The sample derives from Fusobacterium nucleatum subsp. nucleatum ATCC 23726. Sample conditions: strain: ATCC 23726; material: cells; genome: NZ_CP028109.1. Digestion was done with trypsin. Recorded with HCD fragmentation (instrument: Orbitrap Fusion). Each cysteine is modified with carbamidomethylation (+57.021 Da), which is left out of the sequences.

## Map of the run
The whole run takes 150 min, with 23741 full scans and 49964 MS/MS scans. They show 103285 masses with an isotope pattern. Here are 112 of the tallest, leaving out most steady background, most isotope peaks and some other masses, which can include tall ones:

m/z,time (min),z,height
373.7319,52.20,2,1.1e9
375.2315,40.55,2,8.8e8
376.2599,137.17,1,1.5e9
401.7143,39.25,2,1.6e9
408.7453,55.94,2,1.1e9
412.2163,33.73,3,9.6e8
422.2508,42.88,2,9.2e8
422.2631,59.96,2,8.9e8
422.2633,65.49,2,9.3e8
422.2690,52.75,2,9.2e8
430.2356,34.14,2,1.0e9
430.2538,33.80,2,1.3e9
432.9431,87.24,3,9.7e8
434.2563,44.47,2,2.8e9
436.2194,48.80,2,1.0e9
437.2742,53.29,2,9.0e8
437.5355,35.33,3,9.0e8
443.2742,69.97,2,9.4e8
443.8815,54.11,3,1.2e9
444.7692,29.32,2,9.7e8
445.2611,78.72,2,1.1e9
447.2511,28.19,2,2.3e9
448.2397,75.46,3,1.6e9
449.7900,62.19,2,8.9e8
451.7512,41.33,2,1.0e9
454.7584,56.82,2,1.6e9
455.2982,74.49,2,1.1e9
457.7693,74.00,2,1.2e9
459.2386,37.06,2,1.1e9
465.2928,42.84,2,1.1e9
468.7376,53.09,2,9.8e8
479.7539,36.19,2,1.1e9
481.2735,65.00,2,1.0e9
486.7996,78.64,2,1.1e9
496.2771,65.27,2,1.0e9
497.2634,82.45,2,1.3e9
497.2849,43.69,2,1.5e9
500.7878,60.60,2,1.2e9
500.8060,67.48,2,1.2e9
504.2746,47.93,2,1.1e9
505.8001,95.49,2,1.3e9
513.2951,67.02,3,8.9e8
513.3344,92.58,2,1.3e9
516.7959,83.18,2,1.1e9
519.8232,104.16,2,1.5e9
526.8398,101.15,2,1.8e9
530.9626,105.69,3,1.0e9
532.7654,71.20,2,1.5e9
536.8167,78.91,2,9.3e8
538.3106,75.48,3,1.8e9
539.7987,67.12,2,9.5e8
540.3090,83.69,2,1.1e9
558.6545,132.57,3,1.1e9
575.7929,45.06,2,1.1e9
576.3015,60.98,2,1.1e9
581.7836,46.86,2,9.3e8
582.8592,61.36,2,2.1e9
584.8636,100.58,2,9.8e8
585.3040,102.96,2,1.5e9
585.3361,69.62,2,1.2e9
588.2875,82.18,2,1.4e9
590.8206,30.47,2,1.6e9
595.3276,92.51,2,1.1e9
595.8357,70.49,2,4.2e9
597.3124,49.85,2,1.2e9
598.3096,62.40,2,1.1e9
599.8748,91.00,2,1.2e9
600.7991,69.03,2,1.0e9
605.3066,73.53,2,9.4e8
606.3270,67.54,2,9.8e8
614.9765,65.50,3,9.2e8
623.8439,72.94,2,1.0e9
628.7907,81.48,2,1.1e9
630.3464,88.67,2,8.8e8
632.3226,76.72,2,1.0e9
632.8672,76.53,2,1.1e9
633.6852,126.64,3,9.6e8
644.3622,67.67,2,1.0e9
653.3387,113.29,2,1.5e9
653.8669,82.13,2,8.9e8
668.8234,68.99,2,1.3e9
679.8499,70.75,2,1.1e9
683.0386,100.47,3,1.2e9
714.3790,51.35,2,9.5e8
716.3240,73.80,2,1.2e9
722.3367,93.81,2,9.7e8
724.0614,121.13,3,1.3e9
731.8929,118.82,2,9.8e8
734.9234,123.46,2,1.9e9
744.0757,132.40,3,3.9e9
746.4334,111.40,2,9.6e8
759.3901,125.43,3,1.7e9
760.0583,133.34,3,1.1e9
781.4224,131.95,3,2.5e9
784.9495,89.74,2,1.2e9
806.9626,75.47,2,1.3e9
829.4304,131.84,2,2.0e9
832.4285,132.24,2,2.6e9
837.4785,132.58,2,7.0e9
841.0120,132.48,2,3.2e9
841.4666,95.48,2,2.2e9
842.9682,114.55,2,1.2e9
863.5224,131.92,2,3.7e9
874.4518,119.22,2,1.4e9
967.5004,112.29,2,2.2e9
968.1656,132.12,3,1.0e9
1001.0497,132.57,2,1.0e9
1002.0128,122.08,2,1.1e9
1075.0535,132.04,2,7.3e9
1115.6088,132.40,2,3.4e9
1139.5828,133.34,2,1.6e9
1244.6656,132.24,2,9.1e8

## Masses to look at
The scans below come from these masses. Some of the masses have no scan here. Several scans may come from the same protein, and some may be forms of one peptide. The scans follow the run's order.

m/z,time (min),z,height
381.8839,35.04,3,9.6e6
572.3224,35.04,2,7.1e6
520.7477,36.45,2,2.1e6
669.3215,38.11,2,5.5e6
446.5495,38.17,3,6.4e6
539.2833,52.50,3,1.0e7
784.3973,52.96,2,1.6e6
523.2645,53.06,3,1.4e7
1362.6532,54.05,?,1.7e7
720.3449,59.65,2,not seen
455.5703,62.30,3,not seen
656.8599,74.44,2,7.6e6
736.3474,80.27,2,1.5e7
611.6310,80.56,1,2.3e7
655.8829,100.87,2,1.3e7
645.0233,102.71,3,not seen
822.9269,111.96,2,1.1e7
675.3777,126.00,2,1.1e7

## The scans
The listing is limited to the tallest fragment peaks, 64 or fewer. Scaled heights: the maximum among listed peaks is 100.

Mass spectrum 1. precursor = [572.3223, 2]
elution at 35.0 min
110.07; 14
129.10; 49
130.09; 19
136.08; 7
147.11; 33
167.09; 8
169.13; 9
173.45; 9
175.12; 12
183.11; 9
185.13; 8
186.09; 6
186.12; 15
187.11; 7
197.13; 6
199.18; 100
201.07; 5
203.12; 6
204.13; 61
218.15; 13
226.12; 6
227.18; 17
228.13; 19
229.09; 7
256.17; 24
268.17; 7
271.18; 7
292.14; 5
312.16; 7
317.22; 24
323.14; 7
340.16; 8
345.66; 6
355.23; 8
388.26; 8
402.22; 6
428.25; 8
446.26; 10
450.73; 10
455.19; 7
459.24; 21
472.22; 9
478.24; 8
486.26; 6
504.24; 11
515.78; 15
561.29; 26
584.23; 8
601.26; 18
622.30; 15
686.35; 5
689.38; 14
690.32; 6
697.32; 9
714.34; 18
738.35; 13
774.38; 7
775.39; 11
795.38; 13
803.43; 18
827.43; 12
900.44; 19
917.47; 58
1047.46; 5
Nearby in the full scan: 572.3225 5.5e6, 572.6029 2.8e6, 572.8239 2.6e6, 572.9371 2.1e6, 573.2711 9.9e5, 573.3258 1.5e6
Ions assigned: 147.11 -> y1, 204.13 -> y2, 317.22 -> y3, 446.26 -> y4, 561.29 -> y5, 689.38 -> y6, 803.43 -> y7, 402.22 -> y7++, 917.47 -> y8, 459.24 -> y8++, 515.78 -> y9++, 227.18 -> b2, 827.43 -> b7, 129.10 -> y1-H2O, 130.09 -> y1-NH3, 186.12 -> y2-H2O, 187.11 -> y2-NH3, 428.25 -> y4-H2O, 900.44 -> y8-NH3, 450.73 -> y8-NH3++, 199.18 -> a2, 228.13 -> int(IN), 229.09 -> int(NN), 472.22 -> int(NNKD), 486.26 -> int(KDEI)
What it could be: {"LINNKDEIGK": "confident, 99%"}

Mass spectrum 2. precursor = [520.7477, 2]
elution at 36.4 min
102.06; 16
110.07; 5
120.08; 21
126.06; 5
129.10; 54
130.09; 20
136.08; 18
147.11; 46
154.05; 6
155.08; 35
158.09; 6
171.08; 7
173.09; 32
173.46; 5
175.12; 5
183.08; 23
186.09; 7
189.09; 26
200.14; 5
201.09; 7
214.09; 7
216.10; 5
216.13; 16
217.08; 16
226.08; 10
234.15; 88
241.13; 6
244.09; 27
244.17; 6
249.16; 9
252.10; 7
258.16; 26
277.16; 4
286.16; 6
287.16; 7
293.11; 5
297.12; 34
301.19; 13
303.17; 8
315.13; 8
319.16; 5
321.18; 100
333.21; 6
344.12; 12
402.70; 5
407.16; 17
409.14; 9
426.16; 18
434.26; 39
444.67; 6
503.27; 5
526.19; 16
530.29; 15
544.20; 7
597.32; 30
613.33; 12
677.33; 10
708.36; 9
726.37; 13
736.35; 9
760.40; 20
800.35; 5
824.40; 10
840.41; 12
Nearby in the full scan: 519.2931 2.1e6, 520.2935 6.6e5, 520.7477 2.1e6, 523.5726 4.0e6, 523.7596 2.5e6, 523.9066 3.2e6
Ions assigned: 147.11 -> y1, 234.15 -> y2, 321.18 -> y3, 434.26 -> y4, 597.32 -> y5, 726.37 -> y6, 840.41 -> y7, 201.09 -> b2, 315.13 -> b3, 129.10 -> y1-H2O, 130.09 -> y1-NH3, 216.13 -> y2-H2O, 303.17 -> y3-H2O, 708.36 -> y6-H2O, 183.08 -> b2-H2O, 297.12 -> b3-H2O, 426.16 -> b4-H2O, 102.06 -> a1, 173.09 -> a2, 158.09 -> int(AN-CO), 186.09 -> int(AN), 216.10 -> int(NE-CO), 226.08 -> int(NE-H2O), 244.09 -> int(NE), 249.16 -> int(YI-CO), 277.16 -> int(YI), 293.11 -> int(EY), 407.16 -> int(NEY), 136.08 -> imm Y
What it could be: {"EANEYISSK": "confident, 99%"}
Probably mixed in: SEFM[Oxidation]TQGPK/2 at m/z 520.74, with 217.08 -> b2, 244.17 -> y2, 301.19 -> y3, 530.29 -> y5, 677.33 -> y6, 824.40 -> y7

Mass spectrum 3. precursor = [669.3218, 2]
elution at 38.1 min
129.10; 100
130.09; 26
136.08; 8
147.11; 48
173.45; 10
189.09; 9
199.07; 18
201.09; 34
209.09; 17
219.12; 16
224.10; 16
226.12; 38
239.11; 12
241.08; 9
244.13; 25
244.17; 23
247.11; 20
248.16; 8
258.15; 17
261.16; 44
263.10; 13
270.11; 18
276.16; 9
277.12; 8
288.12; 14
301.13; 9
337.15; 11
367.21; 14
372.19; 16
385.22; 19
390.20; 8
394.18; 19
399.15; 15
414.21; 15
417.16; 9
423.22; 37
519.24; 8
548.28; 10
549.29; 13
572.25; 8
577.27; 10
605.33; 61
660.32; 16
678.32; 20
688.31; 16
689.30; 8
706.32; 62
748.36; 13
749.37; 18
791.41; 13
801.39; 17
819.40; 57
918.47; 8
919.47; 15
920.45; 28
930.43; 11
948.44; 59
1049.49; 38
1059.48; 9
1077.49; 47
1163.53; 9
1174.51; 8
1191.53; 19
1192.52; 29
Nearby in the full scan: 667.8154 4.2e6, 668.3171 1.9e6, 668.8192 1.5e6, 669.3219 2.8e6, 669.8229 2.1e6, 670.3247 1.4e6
Ions assigned: 147.11 -> y1, 261.16 -> y2, 390.20 -> y3, 519.24 -> y4, 414.21 -> b3, 577.27 -> b4, 706.32 -> b5, 819.40 -> b6, 948.44 -> b7, 1077.49 -> b8, 1191.53 -> b9, 129.10 -> y1-H2O, 130.09 -> y1-NH3, 244.13 -> y2-NH3, 372.19 -> y3-H2O, 241.08 -> b2-NH3, 688.31 -> b5-H2O, 689.30 -> b5-NH3, 801.39 -> b6-H2O, 930.43 -> b7-H2O, 1059.48 -> b8-H2O, 1174.51 -> b9-NH3, 678.32 -> a5, 791.41 -> a6, 920.45 -> a7, 1049.49 -> a8, 1163.53 -> a9, 660.32 -> precursor-H2O++, 136.08 -> imm Y
What it could be: {"EQRYEIEENK": "confident, 99%"}
Probably mixed in: ESAEVAAEYHTK/2 at m/z 667.82, with 248.16 -> y2, 288.12 -> b3, 385.22 -> y3, 417.16 -> b4, 548.28 -> y4, 748.36 -> y6, 918.47 -> y8

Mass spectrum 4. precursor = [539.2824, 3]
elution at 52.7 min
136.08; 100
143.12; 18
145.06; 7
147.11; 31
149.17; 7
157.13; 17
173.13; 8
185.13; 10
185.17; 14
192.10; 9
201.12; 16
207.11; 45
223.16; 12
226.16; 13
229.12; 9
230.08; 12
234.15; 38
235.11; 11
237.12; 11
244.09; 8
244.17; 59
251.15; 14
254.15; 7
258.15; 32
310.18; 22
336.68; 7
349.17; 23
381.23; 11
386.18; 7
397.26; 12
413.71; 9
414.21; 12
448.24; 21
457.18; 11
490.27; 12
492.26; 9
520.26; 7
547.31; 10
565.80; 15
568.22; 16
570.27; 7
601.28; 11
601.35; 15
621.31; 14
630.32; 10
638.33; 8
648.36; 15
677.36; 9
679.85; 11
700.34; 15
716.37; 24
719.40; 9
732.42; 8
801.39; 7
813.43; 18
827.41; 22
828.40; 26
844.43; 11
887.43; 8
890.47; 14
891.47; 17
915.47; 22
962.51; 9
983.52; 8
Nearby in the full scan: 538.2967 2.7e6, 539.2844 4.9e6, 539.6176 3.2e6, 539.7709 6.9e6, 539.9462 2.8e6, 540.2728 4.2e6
Ions assigned: 147.11 -> y1, 244.17 -> y2, 381.23 -> y3, 732.42 -> y6, 983.52 -> y9, 492.26 -> y9++, 565.80 -> y10++, 630.32 -> y11++, 679.85 -> y12++, 145.06 -> b2, 258.15 -> b3, 226.16 -> y2-H2O, 621.31 -> y11-H2O++
What it could be: {"SGLVEFGGHTLHHPK": "confident, 99%"}
Probably mixed in: YAQDGFHIK/2 at m/z 539.77, with 235.11 -> b2, 397.26 -> y3, 601.35 -> y5, 716.37 -> y6, 844.43 -> y7, 915.47 -> y8

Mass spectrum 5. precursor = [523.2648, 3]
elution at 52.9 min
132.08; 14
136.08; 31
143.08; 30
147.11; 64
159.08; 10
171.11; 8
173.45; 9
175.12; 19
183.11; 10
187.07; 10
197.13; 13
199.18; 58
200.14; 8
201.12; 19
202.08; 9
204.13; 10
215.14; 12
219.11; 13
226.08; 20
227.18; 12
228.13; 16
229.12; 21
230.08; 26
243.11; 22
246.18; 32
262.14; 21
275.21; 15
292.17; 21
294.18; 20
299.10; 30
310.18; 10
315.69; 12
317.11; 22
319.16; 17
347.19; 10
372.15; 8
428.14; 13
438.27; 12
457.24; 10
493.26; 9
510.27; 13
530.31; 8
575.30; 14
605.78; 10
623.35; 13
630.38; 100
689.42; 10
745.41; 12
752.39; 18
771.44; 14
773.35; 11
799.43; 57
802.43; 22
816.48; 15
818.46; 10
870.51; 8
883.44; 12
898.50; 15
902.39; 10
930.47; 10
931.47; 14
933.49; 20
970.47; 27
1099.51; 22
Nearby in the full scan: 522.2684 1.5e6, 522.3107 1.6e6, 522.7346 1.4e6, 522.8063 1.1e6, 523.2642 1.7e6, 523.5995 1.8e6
Ions assigned: 147.11 -> y1, 275.21 -> y2, 438.27 -> y3, 623.35 -> y5, 752.39 -> y6, 883.44 -> y7, 970.47 -> y8, 1099.51 -> y9, 227.18 -> b2, 605.78 -> y10-NH3++, 199.18 -> a2, 372.15 -> int(NQE), 136.08 -> imm Y
What it could be: {"IINQESMENAYKK": "confident, 99%"}

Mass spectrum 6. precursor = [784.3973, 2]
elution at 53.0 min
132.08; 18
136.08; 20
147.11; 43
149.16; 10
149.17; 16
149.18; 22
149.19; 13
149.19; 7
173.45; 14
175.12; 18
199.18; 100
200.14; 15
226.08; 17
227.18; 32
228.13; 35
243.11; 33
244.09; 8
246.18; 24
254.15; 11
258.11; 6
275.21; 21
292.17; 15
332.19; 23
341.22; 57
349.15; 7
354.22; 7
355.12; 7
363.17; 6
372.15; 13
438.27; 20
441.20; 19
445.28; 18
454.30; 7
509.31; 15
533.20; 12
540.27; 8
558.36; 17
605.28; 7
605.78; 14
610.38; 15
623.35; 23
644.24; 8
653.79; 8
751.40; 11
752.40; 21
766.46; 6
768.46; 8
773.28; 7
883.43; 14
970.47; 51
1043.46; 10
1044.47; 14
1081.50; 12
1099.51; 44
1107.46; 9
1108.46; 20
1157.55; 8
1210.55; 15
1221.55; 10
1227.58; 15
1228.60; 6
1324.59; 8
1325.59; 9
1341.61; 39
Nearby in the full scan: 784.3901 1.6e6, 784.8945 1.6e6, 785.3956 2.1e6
Same neutral mass as scan 5, in a different charge state and at about the same time. Shared peaks include scan 5's y1, y2, y3, y5, y6, y7, y8 and y9.
Ions assigned: 147.11 -> y1, 275.21 -> y2, 438.27 -> y3, 509.31 -> y4, 623.35 -> y5, 752.40 -> y6, 883.43 -> y7, 970.47 -> y8, 1099.51 -> y9, 1341.61 -> y11, 227.18 -> b2, 341.22 -> b3, 1081.50 -> y9-H2O, 1210.55 -> y10-NH3, 605.28 -> y10-H2O++, 605.78 -> y10-NH3++, 1324.59 -> y11-NH3, 199.18 -> a2, 200.14 -> int(IN-CO), 226.08 -> int(EN-H2O), 228.13 -> int(IN), 243.11 -> int(NQ), 244.09 -> int(EN), 258.11 -> int(QE), 292.17 -> int(YK), 349.15 -> int(NAY), 372.15 -> int(NQE), 136.08 -> imm Y, 1325.59 -> y11-NH3 iso1
What it could be: {"IINQESMENAYKK": "confident, 99%"}

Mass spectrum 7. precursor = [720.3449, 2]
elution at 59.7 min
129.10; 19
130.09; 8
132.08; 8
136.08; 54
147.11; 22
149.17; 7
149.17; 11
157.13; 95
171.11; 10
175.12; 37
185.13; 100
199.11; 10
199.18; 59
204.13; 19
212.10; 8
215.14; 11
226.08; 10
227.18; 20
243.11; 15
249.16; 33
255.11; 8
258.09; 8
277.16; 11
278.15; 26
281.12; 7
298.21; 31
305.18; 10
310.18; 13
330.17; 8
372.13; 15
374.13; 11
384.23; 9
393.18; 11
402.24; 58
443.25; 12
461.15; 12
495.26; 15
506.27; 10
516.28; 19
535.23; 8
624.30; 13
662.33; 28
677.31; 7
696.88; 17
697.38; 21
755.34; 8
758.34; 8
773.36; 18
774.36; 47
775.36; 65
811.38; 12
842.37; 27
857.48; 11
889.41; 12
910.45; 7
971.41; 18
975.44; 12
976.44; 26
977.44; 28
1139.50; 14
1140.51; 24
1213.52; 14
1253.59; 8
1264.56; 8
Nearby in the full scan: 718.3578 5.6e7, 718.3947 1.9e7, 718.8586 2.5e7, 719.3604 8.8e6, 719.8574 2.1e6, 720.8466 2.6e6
Relative to scan 5, this peptide measures about 128.10 Da lighter. The peaks in common include that scan's b2 and y1. Moved by the same mass: that scan's y3 to 310.18 (y2 here), y5 to 495.26 (y4 here), y6 to 624.30 (y5 here), y7 to 755.34 (y6 here), y8 to 842.37 (y7 here).
Ions assigned: 147.11 -> y1, 310.18 -> y2, 495.26 -> y4, 624.30 -> y5, 755.34 -> y6, 842.37 -> y7, 971.41 -> y8, 1213.52 -> y10, 227.18 -> b2, 129.10 -> y1-H2O, 130.09 -> y1-NH3, 199.18 -> a2, 136.08 -> imm Y
What it could be: {"IINQESMENAYK": "confident, 99%"}

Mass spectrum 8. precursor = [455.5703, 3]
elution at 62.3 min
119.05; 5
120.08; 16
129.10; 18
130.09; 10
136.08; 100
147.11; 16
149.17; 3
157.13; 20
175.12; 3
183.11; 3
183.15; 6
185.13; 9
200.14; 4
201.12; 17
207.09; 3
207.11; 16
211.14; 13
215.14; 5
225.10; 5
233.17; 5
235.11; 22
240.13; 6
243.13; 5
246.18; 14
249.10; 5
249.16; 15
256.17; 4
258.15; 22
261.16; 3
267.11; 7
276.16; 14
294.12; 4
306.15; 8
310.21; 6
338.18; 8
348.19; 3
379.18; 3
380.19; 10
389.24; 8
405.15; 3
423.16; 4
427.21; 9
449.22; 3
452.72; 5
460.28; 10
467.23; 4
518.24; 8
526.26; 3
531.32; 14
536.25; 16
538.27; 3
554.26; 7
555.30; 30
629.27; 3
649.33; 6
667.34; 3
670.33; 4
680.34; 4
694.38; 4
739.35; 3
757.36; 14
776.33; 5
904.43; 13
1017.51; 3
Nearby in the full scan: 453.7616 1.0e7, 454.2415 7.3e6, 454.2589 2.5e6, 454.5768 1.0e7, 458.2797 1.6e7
Ions assigned: 147.11 -> y1, 555.30 -> y4, 670.33 -> y5, 757.36 -> y6, 379.18 -> y6++, 904.43 -> y7, 452.72 -> y7++, 1017.51 -> y8, 348.19 -> b3, 129.10 -> y1-H2O, 130.09 -> y1-NH3, 538.27 -> y4-NH3, 739.35 -> y6-H2O, 249.16 -> a2, 120.08 -> imm F, 136.08 -> imm Y
What it could be: {"IYALFSDHRDK": "confident, 98%"}
Probably mixed in: IEHSSIYAAIEK/3 at m/z 454.24, with 243.13 -> b2, 276.16 -> y2, 380.19 -> b3, 389.24 -> y3, 460.28 -> y4, 467.23 -> b4, 531.32 -> y5, 554.26 -> b5, 667.34 -> b6, 694.38 -> y6

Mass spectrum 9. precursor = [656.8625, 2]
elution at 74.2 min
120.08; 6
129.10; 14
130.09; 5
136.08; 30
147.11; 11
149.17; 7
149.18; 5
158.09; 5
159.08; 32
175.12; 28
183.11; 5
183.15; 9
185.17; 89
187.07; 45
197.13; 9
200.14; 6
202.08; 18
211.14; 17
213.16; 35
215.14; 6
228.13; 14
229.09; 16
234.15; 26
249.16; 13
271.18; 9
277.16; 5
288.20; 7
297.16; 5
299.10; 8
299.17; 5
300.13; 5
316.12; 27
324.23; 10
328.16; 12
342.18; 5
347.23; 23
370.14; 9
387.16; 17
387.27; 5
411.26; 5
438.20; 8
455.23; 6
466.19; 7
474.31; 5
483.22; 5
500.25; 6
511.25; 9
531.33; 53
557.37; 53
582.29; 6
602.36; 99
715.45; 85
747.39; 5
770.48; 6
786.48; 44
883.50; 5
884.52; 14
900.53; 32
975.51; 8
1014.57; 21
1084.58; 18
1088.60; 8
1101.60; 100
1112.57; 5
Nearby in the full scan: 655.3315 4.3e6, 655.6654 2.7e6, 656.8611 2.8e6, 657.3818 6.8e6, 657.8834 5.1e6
Ions assigned: 147.11 -> y1, 234.15 -> y2, 347.23 -> y3, 557.37 -> y5, 770.48 -> y7, 884.52 -> y8, 187.07 -> b2, 316.12 -> b3, 129.10 -> y1-H2O, 130.09 -> y1-NH3, 159.08 -> a2
What it could be: {"DAEINNVPIISK": "confident, 99%"}
Probably mixed in: LVSNNALAGSVLR/2 at m/z 657.38, with 175.12 -> y1, 213.16 -> b2, 288.20 -> y2, 387.27 -> y3, 474.31 -> y4, 531.33 -> y5, 602.36 -> y6, 715.45 -> y7, 786.48 -> y8, 900.53 -> y9, 1014.57 -> y10, 1101.60 -> y11

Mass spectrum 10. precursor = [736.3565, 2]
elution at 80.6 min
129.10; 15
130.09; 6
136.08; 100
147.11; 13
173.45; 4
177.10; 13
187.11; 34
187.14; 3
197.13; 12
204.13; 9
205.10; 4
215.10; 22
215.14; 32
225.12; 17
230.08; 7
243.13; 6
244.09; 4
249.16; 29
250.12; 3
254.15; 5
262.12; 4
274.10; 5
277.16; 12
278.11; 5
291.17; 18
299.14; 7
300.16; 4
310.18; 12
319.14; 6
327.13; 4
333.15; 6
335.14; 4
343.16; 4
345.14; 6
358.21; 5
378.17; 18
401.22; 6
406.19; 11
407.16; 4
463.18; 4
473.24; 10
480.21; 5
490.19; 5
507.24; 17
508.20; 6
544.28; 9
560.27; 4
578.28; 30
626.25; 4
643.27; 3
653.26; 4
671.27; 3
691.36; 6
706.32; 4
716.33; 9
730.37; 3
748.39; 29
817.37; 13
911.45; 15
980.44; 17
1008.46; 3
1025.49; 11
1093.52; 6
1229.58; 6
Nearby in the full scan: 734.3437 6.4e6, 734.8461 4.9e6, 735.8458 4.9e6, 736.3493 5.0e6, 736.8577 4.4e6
Ions assigned: 147.11 -> y1, 204.13 -> y2, 291.17 -> y3, 406.19 -> y4, 507.24 -> y5, 578.28 -> y6, 691.36 -> y7, 748.39 -> y8, 911.45 -> y9, 1025.49 -> y10, 1229.58 -> y12, 243.13 -> b2, 300.16 -> b3, 129.10 -> y1-H2O, 130.09 -> y1-NH3, 187.11 -> y2-NH3, 560.27 -> y6-H2O, 730.37 -> y8-H2O, 1008.46 -> y10-NH3, 225.12 -> b2-H2O, 706.32 -> b6-H2O, 215.14 -> a2, 177.10 -> int(GF-CO), 205.10 -> int(GF), 250.12 -> int(NY-CO), 262.12 -> int(FN), 278.11 -> int(NY), 319.14 -> int(GFN), 335.14 -> int(NYG), 136.08 -> imm Y
What it could be: {"ELGFNYGIATDSGK": "confident, 99%"}
Probably mixed in: DVYLYTGDAYYK/2 at m/z 735.84, with 215.10 -> b2, 310.18 -> y2, 378.17 -> b3, 473.24 -> y3, 544.28 -> y4, 716.33 -> y6, 817.37 -> y7, 980.44 -> y8, 1093.52 -> y9

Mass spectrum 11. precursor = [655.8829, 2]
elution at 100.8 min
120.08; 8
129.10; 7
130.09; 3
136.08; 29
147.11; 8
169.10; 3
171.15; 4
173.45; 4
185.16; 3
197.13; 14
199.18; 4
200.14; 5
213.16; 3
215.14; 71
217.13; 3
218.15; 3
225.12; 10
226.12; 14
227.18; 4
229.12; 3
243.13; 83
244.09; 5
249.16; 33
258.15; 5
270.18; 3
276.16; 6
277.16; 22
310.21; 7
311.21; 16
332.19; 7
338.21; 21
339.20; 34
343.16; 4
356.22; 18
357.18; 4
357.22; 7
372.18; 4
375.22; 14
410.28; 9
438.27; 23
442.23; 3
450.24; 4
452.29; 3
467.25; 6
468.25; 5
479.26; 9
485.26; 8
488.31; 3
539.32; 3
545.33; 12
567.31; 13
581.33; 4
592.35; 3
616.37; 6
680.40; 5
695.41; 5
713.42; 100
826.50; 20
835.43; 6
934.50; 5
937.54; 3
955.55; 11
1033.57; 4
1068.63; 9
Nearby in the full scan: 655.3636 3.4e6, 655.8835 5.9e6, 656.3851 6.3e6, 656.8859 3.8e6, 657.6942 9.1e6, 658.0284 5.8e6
Ions assigned: 147.11 -> y1, 276.16 -> y2, 375.22 -> y3, 488.31 -> y4, 545.33 -> y5, 616.37 -> y6, 713.42 -> y7, 357.22 -> y7++, 826.50 -> y8, 955.55 -> y9, 1068.63 -> y10, 243.13 -> b2, 356.22 -> b3, 485.26 -> b4, 129.10 -> y1-H2O, 130.09 -> y1-NH3, 258.15 -> y2-H2O, 937.54 -> y9-H2O, 225.12 -> b2-H2O, 338.21 -> b3-H2O, 467.25 -> b4-H2O, 215.14 -> a2, 169.10 -> int(PA), 185.16 -> int(LV-CO), 199.18 -> int(LL-CO), 213.16 -> int(LV), 226.12 -> int(PAG), 227.18 -> int(LL), 229.12 -> int(VE), 270.18 -> int(GLV), 339.20 -> int(IPAG), 438.27 -> int(PAGLV), 567.31 -> int(PAGLVE)
What it could be: {"ELLEIPAGLVEK": "confident, 99%"}

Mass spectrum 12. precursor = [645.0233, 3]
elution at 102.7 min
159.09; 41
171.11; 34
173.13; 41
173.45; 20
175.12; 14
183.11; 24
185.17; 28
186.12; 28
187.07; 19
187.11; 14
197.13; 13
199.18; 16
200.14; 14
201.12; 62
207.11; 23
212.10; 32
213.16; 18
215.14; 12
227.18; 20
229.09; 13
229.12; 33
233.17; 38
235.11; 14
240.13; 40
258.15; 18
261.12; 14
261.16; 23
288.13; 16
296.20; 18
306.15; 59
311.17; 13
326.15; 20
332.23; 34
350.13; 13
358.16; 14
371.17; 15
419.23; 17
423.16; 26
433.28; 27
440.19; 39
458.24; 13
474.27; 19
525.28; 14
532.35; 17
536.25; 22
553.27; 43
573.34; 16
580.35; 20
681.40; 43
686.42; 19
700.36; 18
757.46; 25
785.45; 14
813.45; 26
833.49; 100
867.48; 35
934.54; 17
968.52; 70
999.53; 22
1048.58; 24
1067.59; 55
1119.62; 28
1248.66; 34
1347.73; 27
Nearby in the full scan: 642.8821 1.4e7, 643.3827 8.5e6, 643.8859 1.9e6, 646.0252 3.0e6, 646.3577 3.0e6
Ions assigned: 332.23 -> y3, 433.28 -> y4, 580.35 -> y5, 681.40 -> y6, 867.48 -> y7, 968.52 -> y8, 1067.59 -> y9, 201.12 -> b2, 183.11 -> b2-H2O, 296.20 -> b3-H2O, 1048.58 -> b10-H2O, 173.13 -> a2, 288.13 -> int(FTG-H2O), 306.15 -> int(FTG), 326.15 -> int(PNN), 440.19 -> int(PNNN), 536.25 -> int(TWTF), 553.27 -> int(PNNNI), 159.09 -> imm W
What it could be: {"LSLPNNNIVTWTFTGKK": "confident, 99%"}

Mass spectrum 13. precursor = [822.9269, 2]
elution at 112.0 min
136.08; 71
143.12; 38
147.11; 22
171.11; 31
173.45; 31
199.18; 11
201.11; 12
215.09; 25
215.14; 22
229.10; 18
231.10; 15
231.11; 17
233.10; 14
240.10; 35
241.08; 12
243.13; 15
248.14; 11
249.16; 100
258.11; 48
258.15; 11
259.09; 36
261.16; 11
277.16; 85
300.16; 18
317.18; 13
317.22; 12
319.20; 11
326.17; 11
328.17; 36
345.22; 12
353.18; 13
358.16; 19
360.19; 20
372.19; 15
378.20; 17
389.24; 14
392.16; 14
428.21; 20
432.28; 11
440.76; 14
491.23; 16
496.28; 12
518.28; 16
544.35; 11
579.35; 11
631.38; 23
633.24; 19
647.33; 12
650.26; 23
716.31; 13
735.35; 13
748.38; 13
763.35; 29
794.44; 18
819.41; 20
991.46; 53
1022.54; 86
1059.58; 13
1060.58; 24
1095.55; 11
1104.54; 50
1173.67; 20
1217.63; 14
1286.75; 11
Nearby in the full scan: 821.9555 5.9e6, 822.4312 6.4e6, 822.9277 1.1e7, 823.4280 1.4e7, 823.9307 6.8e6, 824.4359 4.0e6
Ions assigned: 147.11 -> y1, 389.24 -> y3, 518.28 -> y4, 647.33 -> y5, 748.38 -> y6, 819.41 -> y7, 991.46 -> y9, 1104.54 -> y10, 1217.63 -> y11, 171.11 -> b2, 300.16 -> b3, 428.21 -> b4, 258.15 -> y2-H2O, 143.12 -> a2
What it could be: {"GIEQILGDATEEIEK": "probable, 90%"}

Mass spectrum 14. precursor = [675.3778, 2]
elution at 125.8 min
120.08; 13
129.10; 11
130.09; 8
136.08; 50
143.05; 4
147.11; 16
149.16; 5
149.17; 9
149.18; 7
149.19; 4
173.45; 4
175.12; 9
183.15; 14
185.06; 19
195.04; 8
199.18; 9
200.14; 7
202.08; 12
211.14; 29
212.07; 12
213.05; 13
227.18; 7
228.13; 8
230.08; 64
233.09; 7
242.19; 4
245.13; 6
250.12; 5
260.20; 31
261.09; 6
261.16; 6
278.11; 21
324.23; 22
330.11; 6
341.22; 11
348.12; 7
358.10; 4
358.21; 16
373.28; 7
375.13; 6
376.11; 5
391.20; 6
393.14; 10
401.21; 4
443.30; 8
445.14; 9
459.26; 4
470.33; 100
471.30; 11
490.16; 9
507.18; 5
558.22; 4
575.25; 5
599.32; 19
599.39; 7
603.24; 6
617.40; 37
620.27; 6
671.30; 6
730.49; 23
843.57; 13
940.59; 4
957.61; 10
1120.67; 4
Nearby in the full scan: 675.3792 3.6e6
Ions assigned: 147.11 -> y1, 260.20 -> y2, 373.28 -> y3, 470.33 -> y4, 617.40 -> y5, 730.49 -> y6, 843.57 -> y7, 957.61 -> y8, 1120.67 -> y9, 230.08 -> b2, 393.14 -> b3, 507.18 -> b4, 620.27 -> b5, 129.10 -> y1-H2O, 130.09 -> y1-NH3, 242.19 -> y2-H2O, 940.59 -> y8-NH3, 212.07 -> b2-H2O, 213.05 -> b2-NH3, 375.13 -> b3-H2O, 376.11 -> b3-NH3, 490.16 -> b4-NH3, 603.24 -> b5-NH3, 202.08 -> a2, 183.15 -> int(PL-CO), 199.18 -> int(LL-CO), 200.14 -> int(NL-CO), 211.14 -> int(PL), 227.18 -> int(LL), 228.13 -> int(NL), 245.13 -> int(FP), 250.12 -> int(NY-CO), 261.16 -> int(LF), 278.11 -> int(NY), 324.23 -> int(PLL), 341.22 -> int(NLL), 358.21 -> int(LFP), 391.20 -> int(YNL), 471.30 -> int(LLFP), 120.08 -> imm F, 136.08 -> imm Y
What it could be: {"DNYNLLFPLLK": "confident, 99%"}

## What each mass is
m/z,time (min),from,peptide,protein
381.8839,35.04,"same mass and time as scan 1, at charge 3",LINNKDEIGK,Polysaccharide deacetylase (Q8RE76)
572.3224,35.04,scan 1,LINNKDEIGK,Polysaccharide deacetylase (Q8RE76)
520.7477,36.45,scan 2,EANEYISSK,trmR
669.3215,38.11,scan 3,EQRYEIEENK,Polysaccharide deacetylase (Q8RE76)
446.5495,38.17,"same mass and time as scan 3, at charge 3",EQRYEIEENK,Polysaccharide deacetylase (Q8RE76)
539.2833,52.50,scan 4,SGLVEFGGHTLHHPK,Polysaccharide deacetylase (Q8RE76)
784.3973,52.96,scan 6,IINQESMENAYKK,htrB
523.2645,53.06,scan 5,IINQESMENAYKK,htrB
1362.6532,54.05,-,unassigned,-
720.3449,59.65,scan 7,IINQESMENAYK,htrB
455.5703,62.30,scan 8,IYALFSDHRDK,htrB
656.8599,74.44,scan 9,DAEINNVPIISK,trmR
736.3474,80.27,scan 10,ELGFNYGIATDSGK,Polysaccharide deacetylase (Q8RE76)
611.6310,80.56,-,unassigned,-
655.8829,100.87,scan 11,ELLEIPAGLVEK,nudF
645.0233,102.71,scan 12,LSLPNNNIVTWTFTGKK,nudF
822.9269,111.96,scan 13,GIEQILGDATEEIEK,trmR
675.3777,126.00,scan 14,DNYNLLFPLLK,Polysaccharide deacetylase (Q8RE76)

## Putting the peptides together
- Scans 1, 3, 4, 10 and 14: 5 peptides of Polysaccharide deacetylase (FN1244, Q8RE76). These scans cover residues 21-30, 84-94, 137-151, 159-168 and 199-212 of its 250 residues.
- Scans 2, 9 and 13: 3 peptides of tRNA 5-hydroxyuridine methyltransferase (trmR, D5RA80). These scans cover residues 7-15, 33-44 and 112-126 of its 215 residues.
- Scans 5, 6, 7 and 8: 3 peptides of Lipid A biosynthesis (KDO)2-(Lauroyl)-lipid IVA acyltransferase (htrB, D5RA60). These scans cover residues 95-107 and 181-191 of its 298 residues.
- Scans 11 and 12: 2 peptides of Hydrolase, NUDIX family (nudF, D5REB5). These scans cover residues 24-40 and 66-77 of its 171 residues.